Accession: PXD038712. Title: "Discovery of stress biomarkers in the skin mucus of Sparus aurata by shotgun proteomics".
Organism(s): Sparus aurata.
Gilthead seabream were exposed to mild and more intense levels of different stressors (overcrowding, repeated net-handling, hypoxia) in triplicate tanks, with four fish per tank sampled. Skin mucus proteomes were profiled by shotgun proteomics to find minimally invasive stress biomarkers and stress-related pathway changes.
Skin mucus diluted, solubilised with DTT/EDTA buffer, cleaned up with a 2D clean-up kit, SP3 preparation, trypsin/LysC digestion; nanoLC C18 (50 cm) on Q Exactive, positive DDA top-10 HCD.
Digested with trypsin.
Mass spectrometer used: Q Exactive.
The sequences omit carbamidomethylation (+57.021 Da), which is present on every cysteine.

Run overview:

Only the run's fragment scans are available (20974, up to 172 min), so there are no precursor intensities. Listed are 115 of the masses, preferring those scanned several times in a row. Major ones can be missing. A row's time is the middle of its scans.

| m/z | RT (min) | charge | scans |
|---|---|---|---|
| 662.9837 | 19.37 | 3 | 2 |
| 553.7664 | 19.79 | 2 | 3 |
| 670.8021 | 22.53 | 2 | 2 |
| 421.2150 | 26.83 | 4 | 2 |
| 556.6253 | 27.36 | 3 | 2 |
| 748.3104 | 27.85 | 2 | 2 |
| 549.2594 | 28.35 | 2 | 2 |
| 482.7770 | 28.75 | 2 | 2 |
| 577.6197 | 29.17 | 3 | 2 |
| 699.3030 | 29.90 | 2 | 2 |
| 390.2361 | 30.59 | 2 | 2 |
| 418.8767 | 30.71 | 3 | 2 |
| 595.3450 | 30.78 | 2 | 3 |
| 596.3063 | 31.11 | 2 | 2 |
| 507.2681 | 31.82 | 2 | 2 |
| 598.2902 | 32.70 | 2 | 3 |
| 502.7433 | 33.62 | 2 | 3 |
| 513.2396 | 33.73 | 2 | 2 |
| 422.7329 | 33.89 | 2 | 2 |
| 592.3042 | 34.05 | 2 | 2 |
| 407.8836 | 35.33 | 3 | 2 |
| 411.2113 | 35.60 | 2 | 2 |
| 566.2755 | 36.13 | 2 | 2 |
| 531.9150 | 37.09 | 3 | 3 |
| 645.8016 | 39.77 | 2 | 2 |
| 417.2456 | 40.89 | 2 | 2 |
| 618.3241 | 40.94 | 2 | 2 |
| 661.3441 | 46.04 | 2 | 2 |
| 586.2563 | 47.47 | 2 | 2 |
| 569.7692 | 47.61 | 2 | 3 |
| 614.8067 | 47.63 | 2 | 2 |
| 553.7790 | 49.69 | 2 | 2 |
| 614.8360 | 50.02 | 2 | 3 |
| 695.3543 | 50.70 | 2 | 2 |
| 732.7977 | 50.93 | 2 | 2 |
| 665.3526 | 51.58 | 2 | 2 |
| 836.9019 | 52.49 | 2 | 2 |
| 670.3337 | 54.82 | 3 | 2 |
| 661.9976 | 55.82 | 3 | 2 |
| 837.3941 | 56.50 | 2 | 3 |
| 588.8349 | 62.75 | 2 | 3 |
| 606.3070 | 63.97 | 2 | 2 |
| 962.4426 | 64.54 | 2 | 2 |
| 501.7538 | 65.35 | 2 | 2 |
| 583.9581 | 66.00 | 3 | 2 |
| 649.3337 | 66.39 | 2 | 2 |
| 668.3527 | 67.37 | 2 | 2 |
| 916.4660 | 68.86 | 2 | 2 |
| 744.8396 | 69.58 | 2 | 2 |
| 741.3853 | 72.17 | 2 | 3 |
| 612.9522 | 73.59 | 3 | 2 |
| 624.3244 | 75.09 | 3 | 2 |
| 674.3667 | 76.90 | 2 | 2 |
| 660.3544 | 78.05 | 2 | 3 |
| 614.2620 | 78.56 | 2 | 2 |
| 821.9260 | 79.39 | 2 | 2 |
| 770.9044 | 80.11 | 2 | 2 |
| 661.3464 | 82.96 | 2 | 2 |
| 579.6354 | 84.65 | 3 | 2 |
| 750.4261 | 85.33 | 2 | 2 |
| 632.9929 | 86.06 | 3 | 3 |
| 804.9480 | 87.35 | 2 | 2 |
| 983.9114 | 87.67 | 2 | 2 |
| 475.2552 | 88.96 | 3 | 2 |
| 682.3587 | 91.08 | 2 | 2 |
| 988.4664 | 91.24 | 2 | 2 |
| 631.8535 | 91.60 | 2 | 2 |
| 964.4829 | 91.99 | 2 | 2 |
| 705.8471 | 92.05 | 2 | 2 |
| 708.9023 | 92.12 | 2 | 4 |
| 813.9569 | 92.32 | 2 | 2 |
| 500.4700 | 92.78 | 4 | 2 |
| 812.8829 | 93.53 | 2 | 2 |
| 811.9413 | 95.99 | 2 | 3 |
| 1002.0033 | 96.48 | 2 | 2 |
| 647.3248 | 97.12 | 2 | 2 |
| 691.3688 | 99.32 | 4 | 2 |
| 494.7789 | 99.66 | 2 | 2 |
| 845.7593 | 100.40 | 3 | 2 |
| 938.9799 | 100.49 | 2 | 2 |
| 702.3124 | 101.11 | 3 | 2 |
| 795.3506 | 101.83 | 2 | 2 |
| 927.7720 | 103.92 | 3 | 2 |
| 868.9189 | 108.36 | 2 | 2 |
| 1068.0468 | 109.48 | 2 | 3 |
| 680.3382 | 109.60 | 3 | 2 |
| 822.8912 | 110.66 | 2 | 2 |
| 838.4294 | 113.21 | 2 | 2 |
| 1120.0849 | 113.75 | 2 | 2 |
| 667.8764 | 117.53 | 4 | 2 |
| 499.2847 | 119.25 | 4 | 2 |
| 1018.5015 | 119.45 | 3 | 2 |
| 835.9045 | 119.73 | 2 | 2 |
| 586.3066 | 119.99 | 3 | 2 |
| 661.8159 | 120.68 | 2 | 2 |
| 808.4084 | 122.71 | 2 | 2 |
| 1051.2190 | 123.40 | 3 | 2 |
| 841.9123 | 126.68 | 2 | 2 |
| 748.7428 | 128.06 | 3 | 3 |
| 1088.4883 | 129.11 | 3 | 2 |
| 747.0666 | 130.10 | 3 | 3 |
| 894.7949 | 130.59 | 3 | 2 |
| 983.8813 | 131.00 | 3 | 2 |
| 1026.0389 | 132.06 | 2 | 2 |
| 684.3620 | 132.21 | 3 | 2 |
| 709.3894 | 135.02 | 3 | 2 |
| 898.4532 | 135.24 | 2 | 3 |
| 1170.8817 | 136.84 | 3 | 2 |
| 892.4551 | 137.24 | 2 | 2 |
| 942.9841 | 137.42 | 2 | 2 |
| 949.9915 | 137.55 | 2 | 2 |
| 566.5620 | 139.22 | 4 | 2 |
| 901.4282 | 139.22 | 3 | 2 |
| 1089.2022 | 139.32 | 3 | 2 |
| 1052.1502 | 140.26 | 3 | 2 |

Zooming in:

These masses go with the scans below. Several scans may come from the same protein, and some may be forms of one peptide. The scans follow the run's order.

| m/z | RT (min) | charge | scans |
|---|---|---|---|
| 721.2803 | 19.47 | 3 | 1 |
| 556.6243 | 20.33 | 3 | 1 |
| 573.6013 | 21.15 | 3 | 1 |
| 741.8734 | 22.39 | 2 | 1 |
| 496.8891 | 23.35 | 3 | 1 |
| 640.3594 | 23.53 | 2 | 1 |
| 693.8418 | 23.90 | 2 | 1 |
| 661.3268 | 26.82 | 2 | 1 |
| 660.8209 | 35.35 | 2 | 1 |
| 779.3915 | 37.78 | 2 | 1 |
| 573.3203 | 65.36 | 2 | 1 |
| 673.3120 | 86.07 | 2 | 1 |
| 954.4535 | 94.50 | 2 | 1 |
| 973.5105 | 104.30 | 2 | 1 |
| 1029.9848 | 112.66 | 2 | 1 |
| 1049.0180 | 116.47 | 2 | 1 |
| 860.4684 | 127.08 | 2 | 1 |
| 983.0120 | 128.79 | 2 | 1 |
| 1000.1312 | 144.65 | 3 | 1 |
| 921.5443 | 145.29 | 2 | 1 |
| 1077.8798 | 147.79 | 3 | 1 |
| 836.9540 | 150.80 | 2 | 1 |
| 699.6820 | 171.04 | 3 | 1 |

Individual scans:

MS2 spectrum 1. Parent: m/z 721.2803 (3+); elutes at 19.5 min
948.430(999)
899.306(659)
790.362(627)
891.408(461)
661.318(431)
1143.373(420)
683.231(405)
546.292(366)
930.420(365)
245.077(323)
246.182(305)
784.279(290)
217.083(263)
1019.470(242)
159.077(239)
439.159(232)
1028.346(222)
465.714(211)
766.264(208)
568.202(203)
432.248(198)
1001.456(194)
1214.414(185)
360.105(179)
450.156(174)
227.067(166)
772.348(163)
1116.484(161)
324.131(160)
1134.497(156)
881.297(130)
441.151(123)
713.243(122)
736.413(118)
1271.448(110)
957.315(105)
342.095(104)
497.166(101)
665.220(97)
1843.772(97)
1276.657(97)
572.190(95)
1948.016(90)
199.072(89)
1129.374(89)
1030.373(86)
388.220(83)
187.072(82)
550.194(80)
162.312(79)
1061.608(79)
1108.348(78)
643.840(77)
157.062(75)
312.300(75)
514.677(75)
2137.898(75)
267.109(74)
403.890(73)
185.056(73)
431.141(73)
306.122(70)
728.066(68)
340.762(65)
Peptide: GEHDEDTDEDAGTEDNGEVK
Confidence: 99%
Not ruled out: nothing close
Fragment annotation: 159.077 a2, 187.072 b2, 199.072 int(DT-H2O), 217.083 int(DT), 227.067 int(DE-H2O), 245.077 int(DE), 246.182 y2, 267.109 int(EH), 306.122 b3-H2O, 324.131 b3, 342.095 int(DED-H2O), 360.105 int(DED), 431.141 int(DEDA), 432.248 y4, 439.159 b4, 441.151 b8-H2O(2+), 450.156 b8(2+), 465.714 y9-H2O(2+), 497.166 int(HDED), 514.677 b9(2+), 546.292 y5, 550.194 b5-H2O, 568.202 b5, 572.190 b10(2+), 661.318 y6, 665.220 b6-H2O, 683.231 b6, 766.264 b7-H2O, 772.348 y7-H2O, 784.279 b7, 790.362 y7, 881.297 b8-H2O, 891.408 y8, 899.306 b8, 930.420 y9-H2O, 948.430 y9, 1001.456 y10-H2O, 1019.470 y10, 1028.346 b9, 1116.484 y11-H2O, 1134.497 y11, 1143.373 b10, 1214.414 b11

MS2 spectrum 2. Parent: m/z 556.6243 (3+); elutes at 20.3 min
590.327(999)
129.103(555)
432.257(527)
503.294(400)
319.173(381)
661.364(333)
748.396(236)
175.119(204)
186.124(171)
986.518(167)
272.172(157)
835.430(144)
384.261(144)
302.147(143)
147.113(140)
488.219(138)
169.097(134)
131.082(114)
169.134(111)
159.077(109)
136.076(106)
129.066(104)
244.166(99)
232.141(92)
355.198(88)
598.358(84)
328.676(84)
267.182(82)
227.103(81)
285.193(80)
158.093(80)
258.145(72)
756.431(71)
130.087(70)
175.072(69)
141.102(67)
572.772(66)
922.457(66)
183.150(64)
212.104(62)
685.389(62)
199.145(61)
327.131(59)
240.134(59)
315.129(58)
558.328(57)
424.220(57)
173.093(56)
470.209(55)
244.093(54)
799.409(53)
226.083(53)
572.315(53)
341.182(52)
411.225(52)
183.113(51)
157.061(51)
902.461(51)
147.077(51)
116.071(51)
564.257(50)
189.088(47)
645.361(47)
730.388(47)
Peptide: GKVVSSSTSSSASAISGR
Confidence: 99%
Not ruled out: nothing close
Fragment annotation: 131.082 int(SA-CO), 147.077 int(SS-CO), 157.061 int(SS-H2O), 158.093 y1-NH3, 159.077 int(SA), 169.097 b2-NH3, 175.072 int(SS), 175.119 y1, 186.124 b2, 189.088 int(ST), 199.145 int(VV), 232.141 y2, 240.134 int(ISG-H2O), 258.145 int(ISG), 267.182 b3-H2O, 285.193 b3, 302.147 y3-NH3, 319.173 y3, 384.261 b4, 432.257 y4, 503.294 y5, 558.328 b6, 572.315 y6-H2O, 590.327 y6, 645.361 b7, 661.364 y7, 730.388 y8-H2O, 748.396 y8, 835.430 y9, 902.461 b10-H2O, 922.457 y10

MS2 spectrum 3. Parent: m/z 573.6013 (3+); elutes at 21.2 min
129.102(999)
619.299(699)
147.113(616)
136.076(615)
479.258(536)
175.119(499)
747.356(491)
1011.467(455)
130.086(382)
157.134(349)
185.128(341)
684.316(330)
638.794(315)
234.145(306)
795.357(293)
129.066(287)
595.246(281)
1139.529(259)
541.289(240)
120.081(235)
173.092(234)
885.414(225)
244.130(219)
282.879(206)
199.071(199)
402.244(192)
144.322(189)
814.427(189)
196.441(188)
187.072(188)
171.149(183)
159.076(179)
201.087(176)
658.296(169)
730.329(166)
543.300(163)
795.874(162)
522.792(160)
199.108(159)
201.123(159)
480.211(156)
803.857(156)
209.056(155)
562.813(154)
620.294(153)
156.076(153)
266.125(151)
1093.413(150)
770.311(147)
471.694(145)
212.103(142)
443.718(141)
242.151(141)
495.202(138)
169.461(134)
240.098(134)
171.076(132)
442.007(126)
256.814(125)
Peptide: IAEEHQTYQGCVQR
Confidence: 99%
Not ruled out: nothing close
Fragment annotation: 136.076 imm Y, 157.134 a2, 175.119 y1, 185.128 b2, 402.244 y3, 619.299 y5, 638.794 y10(2+), 730.329 y6-NH3, 747.356 y6, 1011.467 y8, 1139.529 y9

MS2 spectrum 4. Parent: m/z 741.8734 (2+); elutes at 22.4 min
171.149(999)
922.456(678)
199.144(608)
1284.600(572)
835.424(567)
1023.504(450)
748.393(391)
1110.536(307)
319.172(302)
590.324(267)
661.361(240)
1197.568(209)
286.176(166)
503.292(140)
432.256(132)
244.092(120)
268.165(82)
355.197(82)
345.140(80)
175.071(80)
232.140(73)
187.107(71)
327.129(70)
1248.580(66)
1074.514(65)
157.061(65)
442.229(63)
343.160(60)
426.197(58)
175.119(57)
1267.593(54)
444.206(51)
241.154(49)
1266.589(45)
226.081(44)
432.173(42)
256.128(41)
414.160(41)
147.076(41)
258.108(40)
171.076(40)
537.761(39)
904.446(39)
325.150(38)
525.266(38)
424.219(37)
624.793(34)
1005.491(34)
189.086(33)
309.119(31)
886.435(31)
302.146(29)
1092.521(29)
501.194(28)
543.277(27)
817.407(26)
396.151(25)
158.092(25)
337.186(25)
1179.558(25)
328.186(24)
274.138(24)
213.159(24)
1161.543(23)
Relative to scan 2, the neutral mass is about 185.12 Da lighter. Recurring here: scan 2's y3, y4, y5, y6, y7, y8, y9 and y10. Moved by the same mass: scan 2's b4 to 199.144 (b2 here).
Peptide: VVSSSTSSSASAISGR
Confidence: 99%
Not ruled out: nothing close
Fragment annotation: 147.076 int(SS-CO), 157.061 int(SS-H2O), 158.092 y1-NH3, 171.076 int(ST-H2O), 171.149 a2, 175.071 int(SS), 175.119 y1, 187.107 int(VS), 189.086 int(ST), 199.144 b2, 232.140 y2, 256.128 int(VSS-H2O), 268.165 b3-H2O, 274.138 int(VSS), 286.176 b3, 302.146 y3-NH3, 319.172 y3, 355.197 b4-H2O, 432.256 y4, 442.229 b5-H2O, 503.292 y5, 543.277 b6-H2O, 590.324 y6, 661.361 y7, 748.393 y8, 817.407 y9-H2O, 835.424 y9, 904.446 y10-H2O, 922.456 y10, 1005.491 y11-H2O, 1023.504 y11, 1092.521 y12-H2O, 1110.536 y12, 1179.558 y13-H2O, 1197.568 y13, 1266.589 y14-H2O, 1267.593 y14-H2O iso1, 1284.600 y14

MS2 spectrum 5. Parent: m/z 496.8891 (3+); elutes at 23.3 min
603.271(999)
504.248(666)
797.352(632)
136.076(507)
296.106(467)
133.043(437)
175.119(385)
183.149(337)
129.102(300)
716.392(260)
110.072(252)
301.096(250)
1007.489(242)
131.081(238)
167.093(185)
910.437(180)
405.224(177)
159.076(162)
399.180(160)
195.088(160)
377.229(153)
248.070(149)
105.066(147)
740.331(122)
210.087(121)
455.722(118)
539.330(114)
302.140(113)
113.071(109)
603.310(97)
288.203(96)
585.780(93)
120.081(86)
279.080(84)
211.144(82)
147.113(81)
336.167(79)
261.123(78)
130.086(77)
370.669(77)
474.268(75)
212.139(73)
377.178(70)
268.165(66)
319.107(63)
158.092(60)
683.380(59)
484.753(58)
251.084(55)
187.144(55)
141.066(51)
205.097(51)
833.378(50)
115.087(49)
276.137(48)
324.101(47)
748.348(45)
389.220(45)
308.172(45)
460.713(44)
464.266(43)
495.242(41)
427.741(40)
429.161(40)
Peptide: ASCYPIGHPESDR
Confidence: 99%
Not ruled out: nothing close
Fragment annotation: 110.072 imm H, 131.081 a2, 133.043 imm C(cam), 136.076 imm Y, 141.066 b2-H2O, 158.092 y1-NH3, 159.076 b2, 167.093 int(GH-CO), 175.119 y1, 183.149 int(PI-CO), 195.088 int(GH), 211.144 int(PI), 248.070 int(SC), 261.123 int(YP), 268.165 int(PIG), 296.106 int(CY-CO), 301.096 b3-H2O, 302.140 y5(2+), 308.172 int(IGH), 319.107 b3, 324.101 int(CY), 370.669 y6(2+), 377.178 y3, 399.180 y7(2+), 405.224 int(PIGH), 429.161 int(PESD), 455.722 y8(2+), 495.242 y9-H2O(2+), 504.248 y9(2+), 585.780 y10(2+), 603.271 y5, 740.331 y6, 797.352 y7, 910.437 y8, 1007.489 y9

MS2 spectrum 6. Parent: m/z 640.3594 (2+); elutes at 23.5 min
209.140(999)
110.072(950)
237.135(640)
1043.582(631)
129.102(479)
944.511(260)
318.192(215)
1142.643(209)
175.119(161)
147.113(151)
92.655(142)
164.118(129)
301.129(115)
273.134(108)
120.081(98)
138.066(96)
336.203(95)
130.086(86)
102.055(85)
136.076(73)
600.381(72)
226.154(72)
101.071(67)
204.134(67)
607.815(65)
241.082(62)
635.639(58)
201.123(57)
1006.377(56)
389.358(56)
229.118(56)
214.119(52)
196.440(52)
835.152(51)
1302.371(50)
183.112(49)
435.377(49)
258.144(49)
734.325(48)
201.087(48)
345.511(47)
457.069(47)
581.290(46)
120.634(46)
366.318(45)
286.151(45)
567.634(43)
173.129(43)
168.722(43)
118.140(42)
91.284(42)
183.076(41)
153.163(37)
Peptide: HVVTNEVVVQR
Confidence: 99%
Not ruled out: nothing close
Fragment annotation: 101.071 imm Q, 102.055 imm E, 110.072 imm H, 173.129 int(VT-CO), 175.119 y1, 183.112 int(VT-H2O), 201.123 int(VT), 209.140 a2, 229.118 int(EV), 237.135 b2, 286.151 y2-NH3, 318.192 b3-H2O, 336.203 b3, 600.381 y5, 944.511 y8, 1043.582 y9, 1142.643 y10

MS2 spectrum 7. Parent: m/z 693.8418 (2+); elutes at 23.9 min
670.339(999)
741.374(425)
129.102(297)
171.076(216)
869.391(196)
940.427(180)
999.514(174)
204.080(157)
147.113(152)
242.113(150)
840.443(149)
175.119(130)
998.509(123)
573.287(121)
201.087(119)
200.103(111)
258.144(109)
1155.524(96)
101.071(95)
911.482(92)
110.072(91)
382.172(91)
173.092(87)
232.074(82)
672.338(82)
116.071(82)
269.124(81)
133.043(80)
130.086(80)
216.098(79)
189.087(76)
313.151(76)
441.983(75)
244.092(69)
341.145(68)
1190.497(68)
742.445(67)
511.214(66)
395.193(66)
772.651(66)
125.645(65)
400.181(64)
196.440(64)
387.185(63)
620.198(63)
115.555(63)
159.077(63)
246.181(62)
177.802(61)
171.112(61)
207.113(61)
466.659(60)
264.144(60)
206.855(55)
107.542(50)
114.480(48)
Peptide: STAESAVAPPAEEK
Confidence: 99%
Not ruled out: nothing close
Fragment annotation: 129.102 y1-H2O, 130.086 y1-NH3, 147.113 y1, 159.077 int(SA), 171.076 b2-H2O, 171.112 int(AV), 173.092 int(TA), 189.087 b2, 201.087 int(AE), 242.113 b3-H2O, 258.144 y2-H2O, 387.185 y3-H2O, 395.193 int(PPAE), 573.287 y5, 670.339 y6, 741.374 y7, 840.443 y8, 911.482 y9, 998.509 y10

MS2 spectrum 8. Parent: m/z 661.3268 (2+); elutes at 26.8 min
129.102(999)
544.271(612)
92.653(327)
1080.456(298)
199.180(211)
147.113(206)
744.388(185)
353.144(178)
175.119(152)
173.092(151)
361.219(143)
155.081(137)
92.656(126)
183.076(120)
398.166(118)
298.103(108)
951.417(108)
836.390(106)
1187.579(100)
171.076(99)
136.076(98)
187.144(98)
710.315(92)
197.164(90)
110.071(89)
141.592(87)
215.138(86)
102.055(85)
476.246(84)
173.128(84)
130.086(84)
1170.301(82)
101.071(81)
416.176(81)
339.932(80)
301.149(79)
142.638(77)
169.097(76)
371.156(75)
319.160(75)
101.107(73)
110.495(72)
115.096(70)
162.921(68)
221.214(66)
Peptide: KIEDSCIDVSR
Confidence: 90%
Not ruled out: nothing close
Fragment annotation: 101.107 a1, 102.055 imm E, 175.119 y1, 361.219 y3, 476.246 y4, 836.390 y7, 951.417 y8, 1080.456 y9

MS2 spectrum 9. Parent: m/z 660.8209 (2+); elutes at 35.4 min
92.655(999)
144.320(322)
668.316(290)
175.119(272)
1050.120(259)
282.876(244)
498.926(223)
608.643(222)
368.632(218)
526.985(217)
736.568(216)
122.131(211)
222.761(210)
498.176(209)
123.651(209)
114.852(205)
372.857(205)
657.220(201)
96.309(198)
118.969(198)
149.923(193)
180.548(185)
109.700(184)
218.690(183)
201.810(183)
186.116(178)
Peptide: not identified

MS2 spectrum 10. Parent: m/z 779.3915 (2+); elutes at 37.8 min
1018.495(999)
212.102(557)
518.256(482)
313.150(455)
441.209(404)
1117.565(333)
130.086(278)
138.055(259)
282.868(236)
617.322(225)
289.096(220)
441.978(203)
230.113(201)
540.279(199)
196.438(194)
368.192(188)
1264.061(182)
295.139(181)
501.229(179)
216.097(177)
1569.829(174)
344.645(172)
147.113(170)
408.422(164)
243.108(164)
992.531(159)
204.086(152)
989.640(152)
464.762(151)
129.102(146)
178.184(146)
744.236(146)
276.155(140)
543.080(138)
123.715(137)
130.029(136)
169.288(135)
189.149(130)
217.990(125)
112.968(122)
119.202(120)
Peptide: PNTQVGACIVNQEK
Confidence: 99%
Not ruled out: nothing close
Fragment annotation: 129.102 y1-H2O, 130.086 y1-NH3, 147.113 y1, 212.102 b2, 216.097 int(NT), 230.113 int(TQ), 243.108 int(NQ), 276.155 y2, 289.096 int(GAC), 295.139 b3-H2O, 313.150 b3, 441.209 b4, 501.229 y4-NH3, 518.256 y4, 540.279 b5, 617.322 y5, 1018.495 y9, 1117.565 y10

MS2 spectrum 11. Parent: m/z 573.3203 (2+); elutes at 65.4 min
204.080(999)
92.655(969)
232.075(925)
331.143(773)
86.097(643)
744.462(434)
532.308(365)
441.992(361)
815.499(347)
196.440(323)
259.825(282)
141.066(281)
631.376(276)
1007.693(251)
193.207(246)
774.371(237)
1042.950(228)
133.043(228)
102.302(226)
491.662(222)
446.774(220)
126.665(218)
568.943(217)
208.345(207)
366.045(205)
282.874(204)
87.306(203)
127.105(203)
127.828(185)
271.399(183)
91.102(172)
Peptide: CAVALVGNLTK
Confidence: 99%
Not ruled out: nothing close
Fragment annotation: 86.097 imm L/I, 133.043 a1, 204.080 a2, 232.075 b2, 331.143 b3, 532.308 y5, 631.376 y6, 744.462 y7, 815.499 y8

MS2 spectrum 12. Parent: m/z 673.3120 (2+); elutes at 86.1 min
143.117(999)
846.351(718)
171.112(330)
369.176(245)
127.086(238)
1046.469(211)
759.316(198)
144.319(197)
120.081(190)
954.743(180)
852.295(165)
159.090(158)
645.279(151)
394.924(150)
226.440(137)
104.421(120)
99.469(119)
Peptide: GLESISNFYCR
Confidence: 99%
Not ruled out: nothing close
Fragment annotation: 120.081 imm F, 143.117 a2, 171.112 b2, 369.176 b4-H2O, 645.279 y4, 759.316 y5, 846.351 y6, 1046.469 y8

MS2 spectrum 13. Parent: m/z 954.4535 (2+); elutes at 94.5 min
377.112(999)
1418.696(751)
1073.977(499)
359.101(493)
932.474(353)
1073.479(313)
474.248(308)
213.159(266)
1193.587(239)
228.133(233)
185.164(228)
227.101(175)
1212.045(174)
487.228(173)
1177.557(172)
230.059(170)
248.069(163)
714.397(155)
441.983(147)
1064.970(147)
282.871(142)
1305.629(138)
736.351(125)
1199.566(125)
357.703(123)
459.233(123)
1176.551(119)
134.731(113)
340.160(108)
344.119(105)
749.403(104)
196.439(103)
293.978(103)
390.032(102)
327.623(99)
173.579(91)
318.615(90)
Peptide: CSELPQNFPVTEEMVK
Confidence: 90%
Not ruled out: nothing close
Fragment annotation: 230.059 b2-H2O, 248.069 b2, 340.160 int(PQN), 359.101 b3-H2O, 377.112 b3, 487.228 int(PQNF), 736.351 y6, 932.474 y8, 1073.479 b9, 1176.551 y10-NH3, 1177.557 y10-NH3 iso1, 1193.587 y10, 1418.696 y12

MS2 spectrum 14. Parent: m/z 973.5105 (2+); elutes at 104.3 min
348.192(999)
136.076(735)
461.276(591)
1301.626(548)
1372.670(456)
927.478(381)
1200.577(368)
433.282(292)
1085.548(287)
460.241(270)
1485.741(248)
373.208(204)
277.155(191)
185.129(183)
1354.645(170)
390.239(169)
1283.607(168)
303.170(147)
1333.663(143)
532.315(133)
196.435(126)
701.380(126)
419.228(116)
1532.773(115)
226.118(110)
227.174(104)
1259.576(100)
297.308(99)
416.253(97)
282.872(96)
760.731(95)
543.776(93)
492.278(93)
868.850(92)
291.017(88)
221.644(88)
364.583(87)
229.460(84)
Peptide: ALYLIATN(+0.98)GTPELQSPEK
Confidence: 99%
Not ruled out: nothing close
Fragment annotation: 136.076 imm Y, 185.129 b2, 227.174 int(LI), 277.155 int(LY), 348.192 b3, 373.208 y3, 390.239 int(LYL), 433.282 a4, 460.241 y4, 461.276 b4, 701.380 y6, 927.478 y8, 1085.548 y10, 1200.577 y11, 1283.607 y12-H2O, 1301.626 y12, 1354.645 y13-H2O, 1372.670 y13, 1485.741 y14

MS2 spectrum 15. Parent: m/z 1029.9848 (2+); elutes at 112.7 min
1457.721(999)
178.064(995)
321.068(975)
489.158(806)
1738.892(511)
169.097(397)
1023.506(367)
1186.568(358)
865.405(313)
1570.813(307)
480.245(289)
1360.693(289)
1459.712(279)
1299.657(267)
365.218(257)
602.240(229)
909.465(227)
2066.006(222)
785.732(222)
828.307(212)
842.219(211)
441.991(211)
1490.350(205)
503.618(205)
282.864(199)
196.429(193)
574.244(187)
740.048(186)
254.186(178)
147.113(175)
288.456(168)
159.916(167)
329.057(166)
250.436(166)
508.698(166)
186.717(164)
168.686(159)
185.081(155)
Peptide: CCPAIGTLYNTNTLDAFK
Confidence: 99%
Not ruled out: nothing close
Fragment annotation: 147.113 y1, 169.097 int(PA), 321.068 b2, 365.218 y3, 480.245 y4, 489.158 b4, 574.244 a5, 602.240 b5, 909.465 y8, 1023.506 y9, 1186.568 y10, 1299.657 y11, 1457.721 y13, 1570.813 y14, 1738.892 y16

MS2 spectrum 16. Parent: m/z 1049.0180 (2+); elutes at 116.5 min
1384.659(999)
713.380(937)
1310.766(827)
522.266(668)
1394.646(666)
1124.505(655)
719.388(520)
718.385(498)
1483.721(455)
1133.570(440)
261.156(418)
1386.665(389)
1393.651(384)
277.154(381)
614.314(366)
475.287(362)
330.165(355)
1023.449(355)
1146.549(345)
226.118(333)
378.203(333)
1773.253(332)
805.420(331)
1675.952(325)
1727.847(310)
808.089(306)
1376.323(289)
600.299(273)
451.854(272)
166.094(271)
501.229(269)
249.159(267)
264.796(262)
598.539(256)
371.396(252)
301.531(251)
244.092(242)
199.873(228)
Peptide: NKEELVFLTWCSDGASIK
Confidence: 90%
Not ruled out: nothing close
Fragment annotation: 226.118 b2-NH3, 244.092 int(DGA), 475.287 y5, 501.229 b4, 614.314 b5, 713.380 b6, 1023.449 y9, 1124.505 y10, 1384.659 y12, 1483.721 y13

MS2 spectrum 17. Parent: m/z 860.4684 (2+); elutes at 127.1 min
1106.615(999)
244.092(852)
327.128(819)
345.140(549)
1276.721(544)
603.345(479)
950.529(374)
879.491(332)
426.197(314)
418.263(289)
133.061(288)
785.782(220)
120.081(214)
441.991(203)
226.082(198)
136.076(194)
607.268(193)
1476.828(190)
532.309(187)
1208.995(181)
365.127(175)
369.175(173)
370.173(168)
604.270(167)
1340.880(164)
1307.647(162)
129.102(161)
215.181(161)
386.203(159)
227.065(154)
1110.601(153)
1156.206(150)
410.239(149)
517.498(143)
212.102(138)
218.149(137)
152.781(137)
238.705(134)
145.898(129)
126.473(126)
Peptide: DQTVGLGVAYIANSIAK
Confidence: 99%
Not ruled out: nothing close
Fragment annotation: 129.102 y1-H2O, 136.076 imm Y, 218.149 y2, 226.082 b2-H2O, 227.065 b2-NH3, 244.092 b2, 327.128 b3-H2O, 345.140 b3, 386.203 int(QTVG), 418.263 y4, 426.197 b4-H2O, 532.309 y5, 603.345 y6, 879.491 y8, 950.529 y9, 1106.615 y11, 1276.721 y13, 1476.828 y15

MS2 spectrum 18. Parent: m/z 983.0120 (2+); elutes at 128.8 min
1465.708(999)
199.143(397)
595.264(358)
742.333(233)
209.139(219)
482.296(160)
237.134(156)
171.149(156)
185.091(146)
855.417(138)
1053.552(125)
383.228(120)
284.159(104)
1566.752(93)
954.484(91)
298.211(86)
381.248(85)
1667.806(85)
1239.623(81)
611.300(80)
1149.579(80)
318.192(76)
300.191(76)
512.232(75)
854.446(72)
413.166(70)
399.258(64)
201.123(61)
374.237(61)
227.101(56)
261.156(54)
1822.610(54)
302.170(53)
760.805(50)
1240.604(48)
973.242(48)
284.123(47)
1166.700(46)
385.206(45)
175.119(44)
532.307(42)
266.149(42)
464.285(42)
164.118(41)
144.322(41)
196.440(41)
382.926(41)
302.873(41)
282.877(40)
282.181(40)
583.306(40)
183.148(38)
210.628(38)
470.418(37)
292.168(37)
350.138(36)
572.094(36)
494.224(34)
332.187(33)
Peptide: VVVTTPEGEVVLFPCYR
Confidence: 99%
Not ruled out: nothing close
Fragment annotation: 171.149 a2, 175.119 y1, 199.143 b2, 201.123 int(VT), 227.101 int(PE), 282.181 int(VVT-H2O), 284.123 int(PEG), 284.159 int(VTT-H2O), 298.211 b3, 300.191 int(VVT), 302.170 int(VTT), 381.248 b4-H2O, 385.206 int(GEVV), 399.258 b4, 413.166 int(PEGE), 482.296 b5-H2O, 512.232 int(PEGEV), 595.264 y4, 611.300 y10-H2O(2+), 742.333 y5, 855.417 y6, 954.484 y7, 1053.552 y8, 1239.623 y10, 1465.708 y12, 1566.752 y13, 1667.806 y14
Likely co-fragmented peptide: HVVGFLGGSPSQVSEGKEPADFWSALGGK (3+, m/z 981.83): 237.134 b2, 261.156 y3, 374.237 y4, 532.307 y6, 854.446 b9

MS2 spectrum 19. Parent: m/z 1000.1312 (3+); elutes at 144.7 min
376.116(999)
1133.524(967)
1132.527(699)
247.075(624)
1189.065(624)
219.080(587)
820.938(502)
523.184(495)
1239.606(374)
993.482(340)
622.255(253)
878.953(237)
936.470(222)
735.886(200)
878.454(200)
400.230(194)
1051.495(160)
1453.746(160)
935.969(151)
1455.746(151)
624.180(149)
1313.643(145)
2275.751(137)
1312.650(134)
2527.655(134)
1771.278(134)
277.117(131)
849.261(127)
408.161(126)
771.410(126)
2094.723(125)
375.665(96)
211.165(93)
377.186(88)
Peptide: DMEFVIYDDDDVAPFLEGLEERPQR
Confidence: 99%
Not ruled out: nothing close
Fragment annotation: 219.080 a2, 247.075 b2, 277.117 int(EF), 376.116 b3, 400.230 y3, 408.161 int(MEF), 523.184 b4, 622.255 b5, 735.886 y12(2+), 771.410 y13(2+), 820.938 y14(2+), 878.454 y15(2+), 878.953 y15(2+) iso1, 935.969 y16(2+), 936.470 y16(2+) iso1, 993.482 y17(2+), 1132.527 y19(2+), 1189.065 y20(2+), 1453.746 y12-NH3

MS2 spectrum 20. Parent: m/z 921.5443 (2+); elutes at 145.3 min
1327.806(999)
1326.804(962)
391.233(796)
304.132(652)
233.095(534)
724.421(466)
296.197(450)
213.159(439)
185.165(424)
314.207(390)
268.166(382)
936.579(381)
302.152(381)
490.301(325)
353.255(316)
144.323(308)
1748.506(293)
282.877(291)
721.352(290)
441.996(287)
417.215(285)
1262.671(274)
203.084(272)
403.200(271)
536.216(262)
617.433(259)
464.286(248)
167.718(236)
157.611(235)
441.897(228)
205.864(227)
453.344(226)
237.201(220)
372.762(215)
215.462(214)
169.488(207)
Peptide: VLTMAPGLITLEIVPFK
Confidence: 90%
Not ruled out: nothing close
Fragment annotation: 185.165 a2, 213.159 b2, 268.166 int(PGL), 296.197 b3-H2O, 304.132 int(TMA), 314.207 b3, 391.233 y3, 417.215 int(LTMA), 490.301 y4, 1326.804 y12, 1327.806 y12 iso1

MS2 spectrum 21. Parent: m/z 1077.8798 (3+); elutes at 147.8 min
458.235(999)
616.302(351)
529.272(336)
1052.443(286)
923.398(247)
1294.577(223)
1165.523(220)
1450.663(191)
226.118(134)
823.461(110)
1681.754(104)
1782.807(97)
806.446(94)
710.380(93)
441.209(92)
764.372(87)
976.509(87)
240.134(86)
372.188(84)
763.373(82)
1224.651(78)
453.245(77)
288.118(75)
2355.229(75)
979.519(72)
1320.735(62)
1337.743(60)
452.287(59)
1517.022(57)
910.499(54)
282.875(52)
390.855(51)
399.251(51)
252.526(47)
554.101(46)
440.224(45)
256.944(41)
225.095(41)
Peptide: no confident match

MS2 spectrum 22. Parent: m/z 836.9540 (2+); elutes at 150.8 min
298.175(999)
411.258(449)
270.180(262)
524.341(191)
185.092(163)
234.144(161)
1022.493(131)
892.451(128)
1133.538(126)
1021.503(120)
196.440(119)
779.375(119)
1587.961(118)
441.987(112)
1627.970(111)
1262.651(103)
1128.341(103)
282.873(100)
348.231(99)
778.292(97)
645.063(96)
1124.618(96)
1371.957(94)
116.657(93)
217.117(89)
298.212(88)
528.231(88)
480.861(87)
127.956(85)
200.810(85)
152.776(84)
Peptide: (+42.01)-AALLLQELESSEISK
Confidence: 99%
Not ruled out: nothing close
Fragment annotation: 185.092 b2, 217.117 y2-NH3, 234.144 y2, 270.180 a3, 298.175 b3, 298.212 int(ALL), 411.258 b4, 524.341 b5, 779.375 y7, 892.451 y8, 1021.503 y9, 1262.651 y11

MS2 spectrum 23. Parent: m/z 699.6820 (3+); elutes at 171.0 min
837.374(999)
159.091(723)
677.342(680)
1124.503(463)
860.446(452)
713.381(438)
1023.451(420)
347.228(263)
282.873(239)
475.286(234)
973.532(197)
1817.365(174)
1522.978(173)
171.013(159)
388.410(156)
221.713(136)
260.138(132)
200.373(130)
The same neutral mass as scan 16, at another charge, but 55 min later. Recurring here: scan 16's b6, y5, y9 and y10.
Peptide: NKEELVFLTWCSDGASIK
Confidence: 90%
Not ruled out: nothing close
Fragment annotation: 159.091 imm W, 347.228 y3, 475.286 y5, 677.342 y7, 713.381 b6, 837.374 y8, 860.446 b7, 973.532 b8, 1023.451 y9, 1124.503 y10

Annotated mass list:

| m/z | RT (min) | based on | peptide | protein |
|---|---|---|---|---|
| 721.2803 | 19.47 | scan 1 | GEHDEDTDEDAGTEDNGEVK | Calreticulin (A0A671Y4D4) |
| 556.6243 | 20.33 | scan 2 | GKVVSSSTSSSASAISGR | Keratin, type I cytoskeletal 13-like (A0A671WDD1) (or a close relative) |
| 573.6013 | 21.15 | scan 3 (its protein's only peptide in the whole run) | IAEEHQTYQGCVQR | SYNE3 (rests on one peptide) |
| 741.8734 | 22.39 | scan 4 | VVSSSTSSSASAISGR | Keratin, type I cytoskeletal 13-like (A0A671WDD1) (or a close relative) |
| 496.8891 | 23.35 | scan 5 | ASCYPIGHPESDR | a variant or close relative of Grass carp reovirus (GCRV)-induced gene 2i (A0A671XFE0) |
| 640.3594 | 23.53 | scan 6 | HVVTNEVVVQR | GSN |
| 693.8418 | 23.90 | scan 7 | STAESAVAPPAEEK | znf576.2 |
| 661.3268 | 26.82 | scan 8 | KIEDSCIDVSR | Cofilin-1-like (A0A671YQQ7) |
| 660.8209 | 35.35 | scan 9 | unknown | - |
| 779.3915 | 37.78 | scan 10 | PNTQVGACIVNQEK | Deoxycytidylate deaminase (A0A671W2G8) |
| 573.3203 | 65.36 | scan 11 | CAVALVGNLTK | PKP1 |
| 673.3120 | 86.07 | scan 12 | GLESISNFYCR | Uncharacterized protein (A0A671WVG5) |
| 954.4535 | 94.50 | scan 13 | CSELPQNFPVTEEMVK | Uncharacterized protein (A0A671WVG5) |
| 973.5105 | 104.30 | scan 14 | ALYLIATN(+0.98)GTPELQSPEK | PAK2 |
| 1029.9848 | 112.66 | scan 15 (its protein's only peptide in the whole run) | CCPAIGTLYNTNTLDAFK | ATG7 (rests on one peptide) |
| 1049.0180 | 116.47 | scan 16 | NKEELVFLTWCSDGASIK | Cofilin-1-like (A0A671YQQ7) |
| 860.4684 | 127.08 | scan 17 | DQTVGLGVAYIANSIAK | GSN |
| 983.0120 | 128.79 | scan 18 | VVVTTPEGEVVLFPCYR | Uncharacterized protein (A0A671WVG5) |
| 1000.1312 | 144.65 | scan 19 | DMEFVIYDDDDVAPFLEGLEERPQR | PSMA1 |
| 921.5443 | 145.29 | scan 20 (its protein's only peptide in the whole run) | VLTMAPGLITLEIVPFK | PAPSS1 (rests on one peptide) |
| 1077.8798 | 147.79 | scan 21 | unknown | - |
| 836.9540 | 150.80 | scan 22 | (+42.01)-AALLLQELESSEISK | TPR |
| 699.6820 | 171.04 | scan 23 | NKEELVFLTWCSDGASIK | Cofilin-1-like (A0A671YQQ7) |

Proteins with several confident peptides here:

- Scans 2 and 4: 2 peptides of Keratin, type I cytoskeletal 13-like (LOC115575999, A0A671WDD1). These scans cover residues 437-454 of its 457 residues.
- Scans 6 and 17: 2 peptides of Gelsolin (GSN, A0A671YZN2). These scans cover residues 167-177 and 389-405 of its 770 residues.
- Scans 8, 16 and 23: 2 peptides of Cofilin-1-like (LOC115596464, A0A671YQQ7). These scans cover residues 37-47 and 90-107 of its 160 residues.
- Scans 12, 13 and 18: 3 peptides of Uncharacterized protein (LOC115573999, A0A671WVG5). These scans cover residues 143-159, 276-291 and 484-494 of its 695 residues.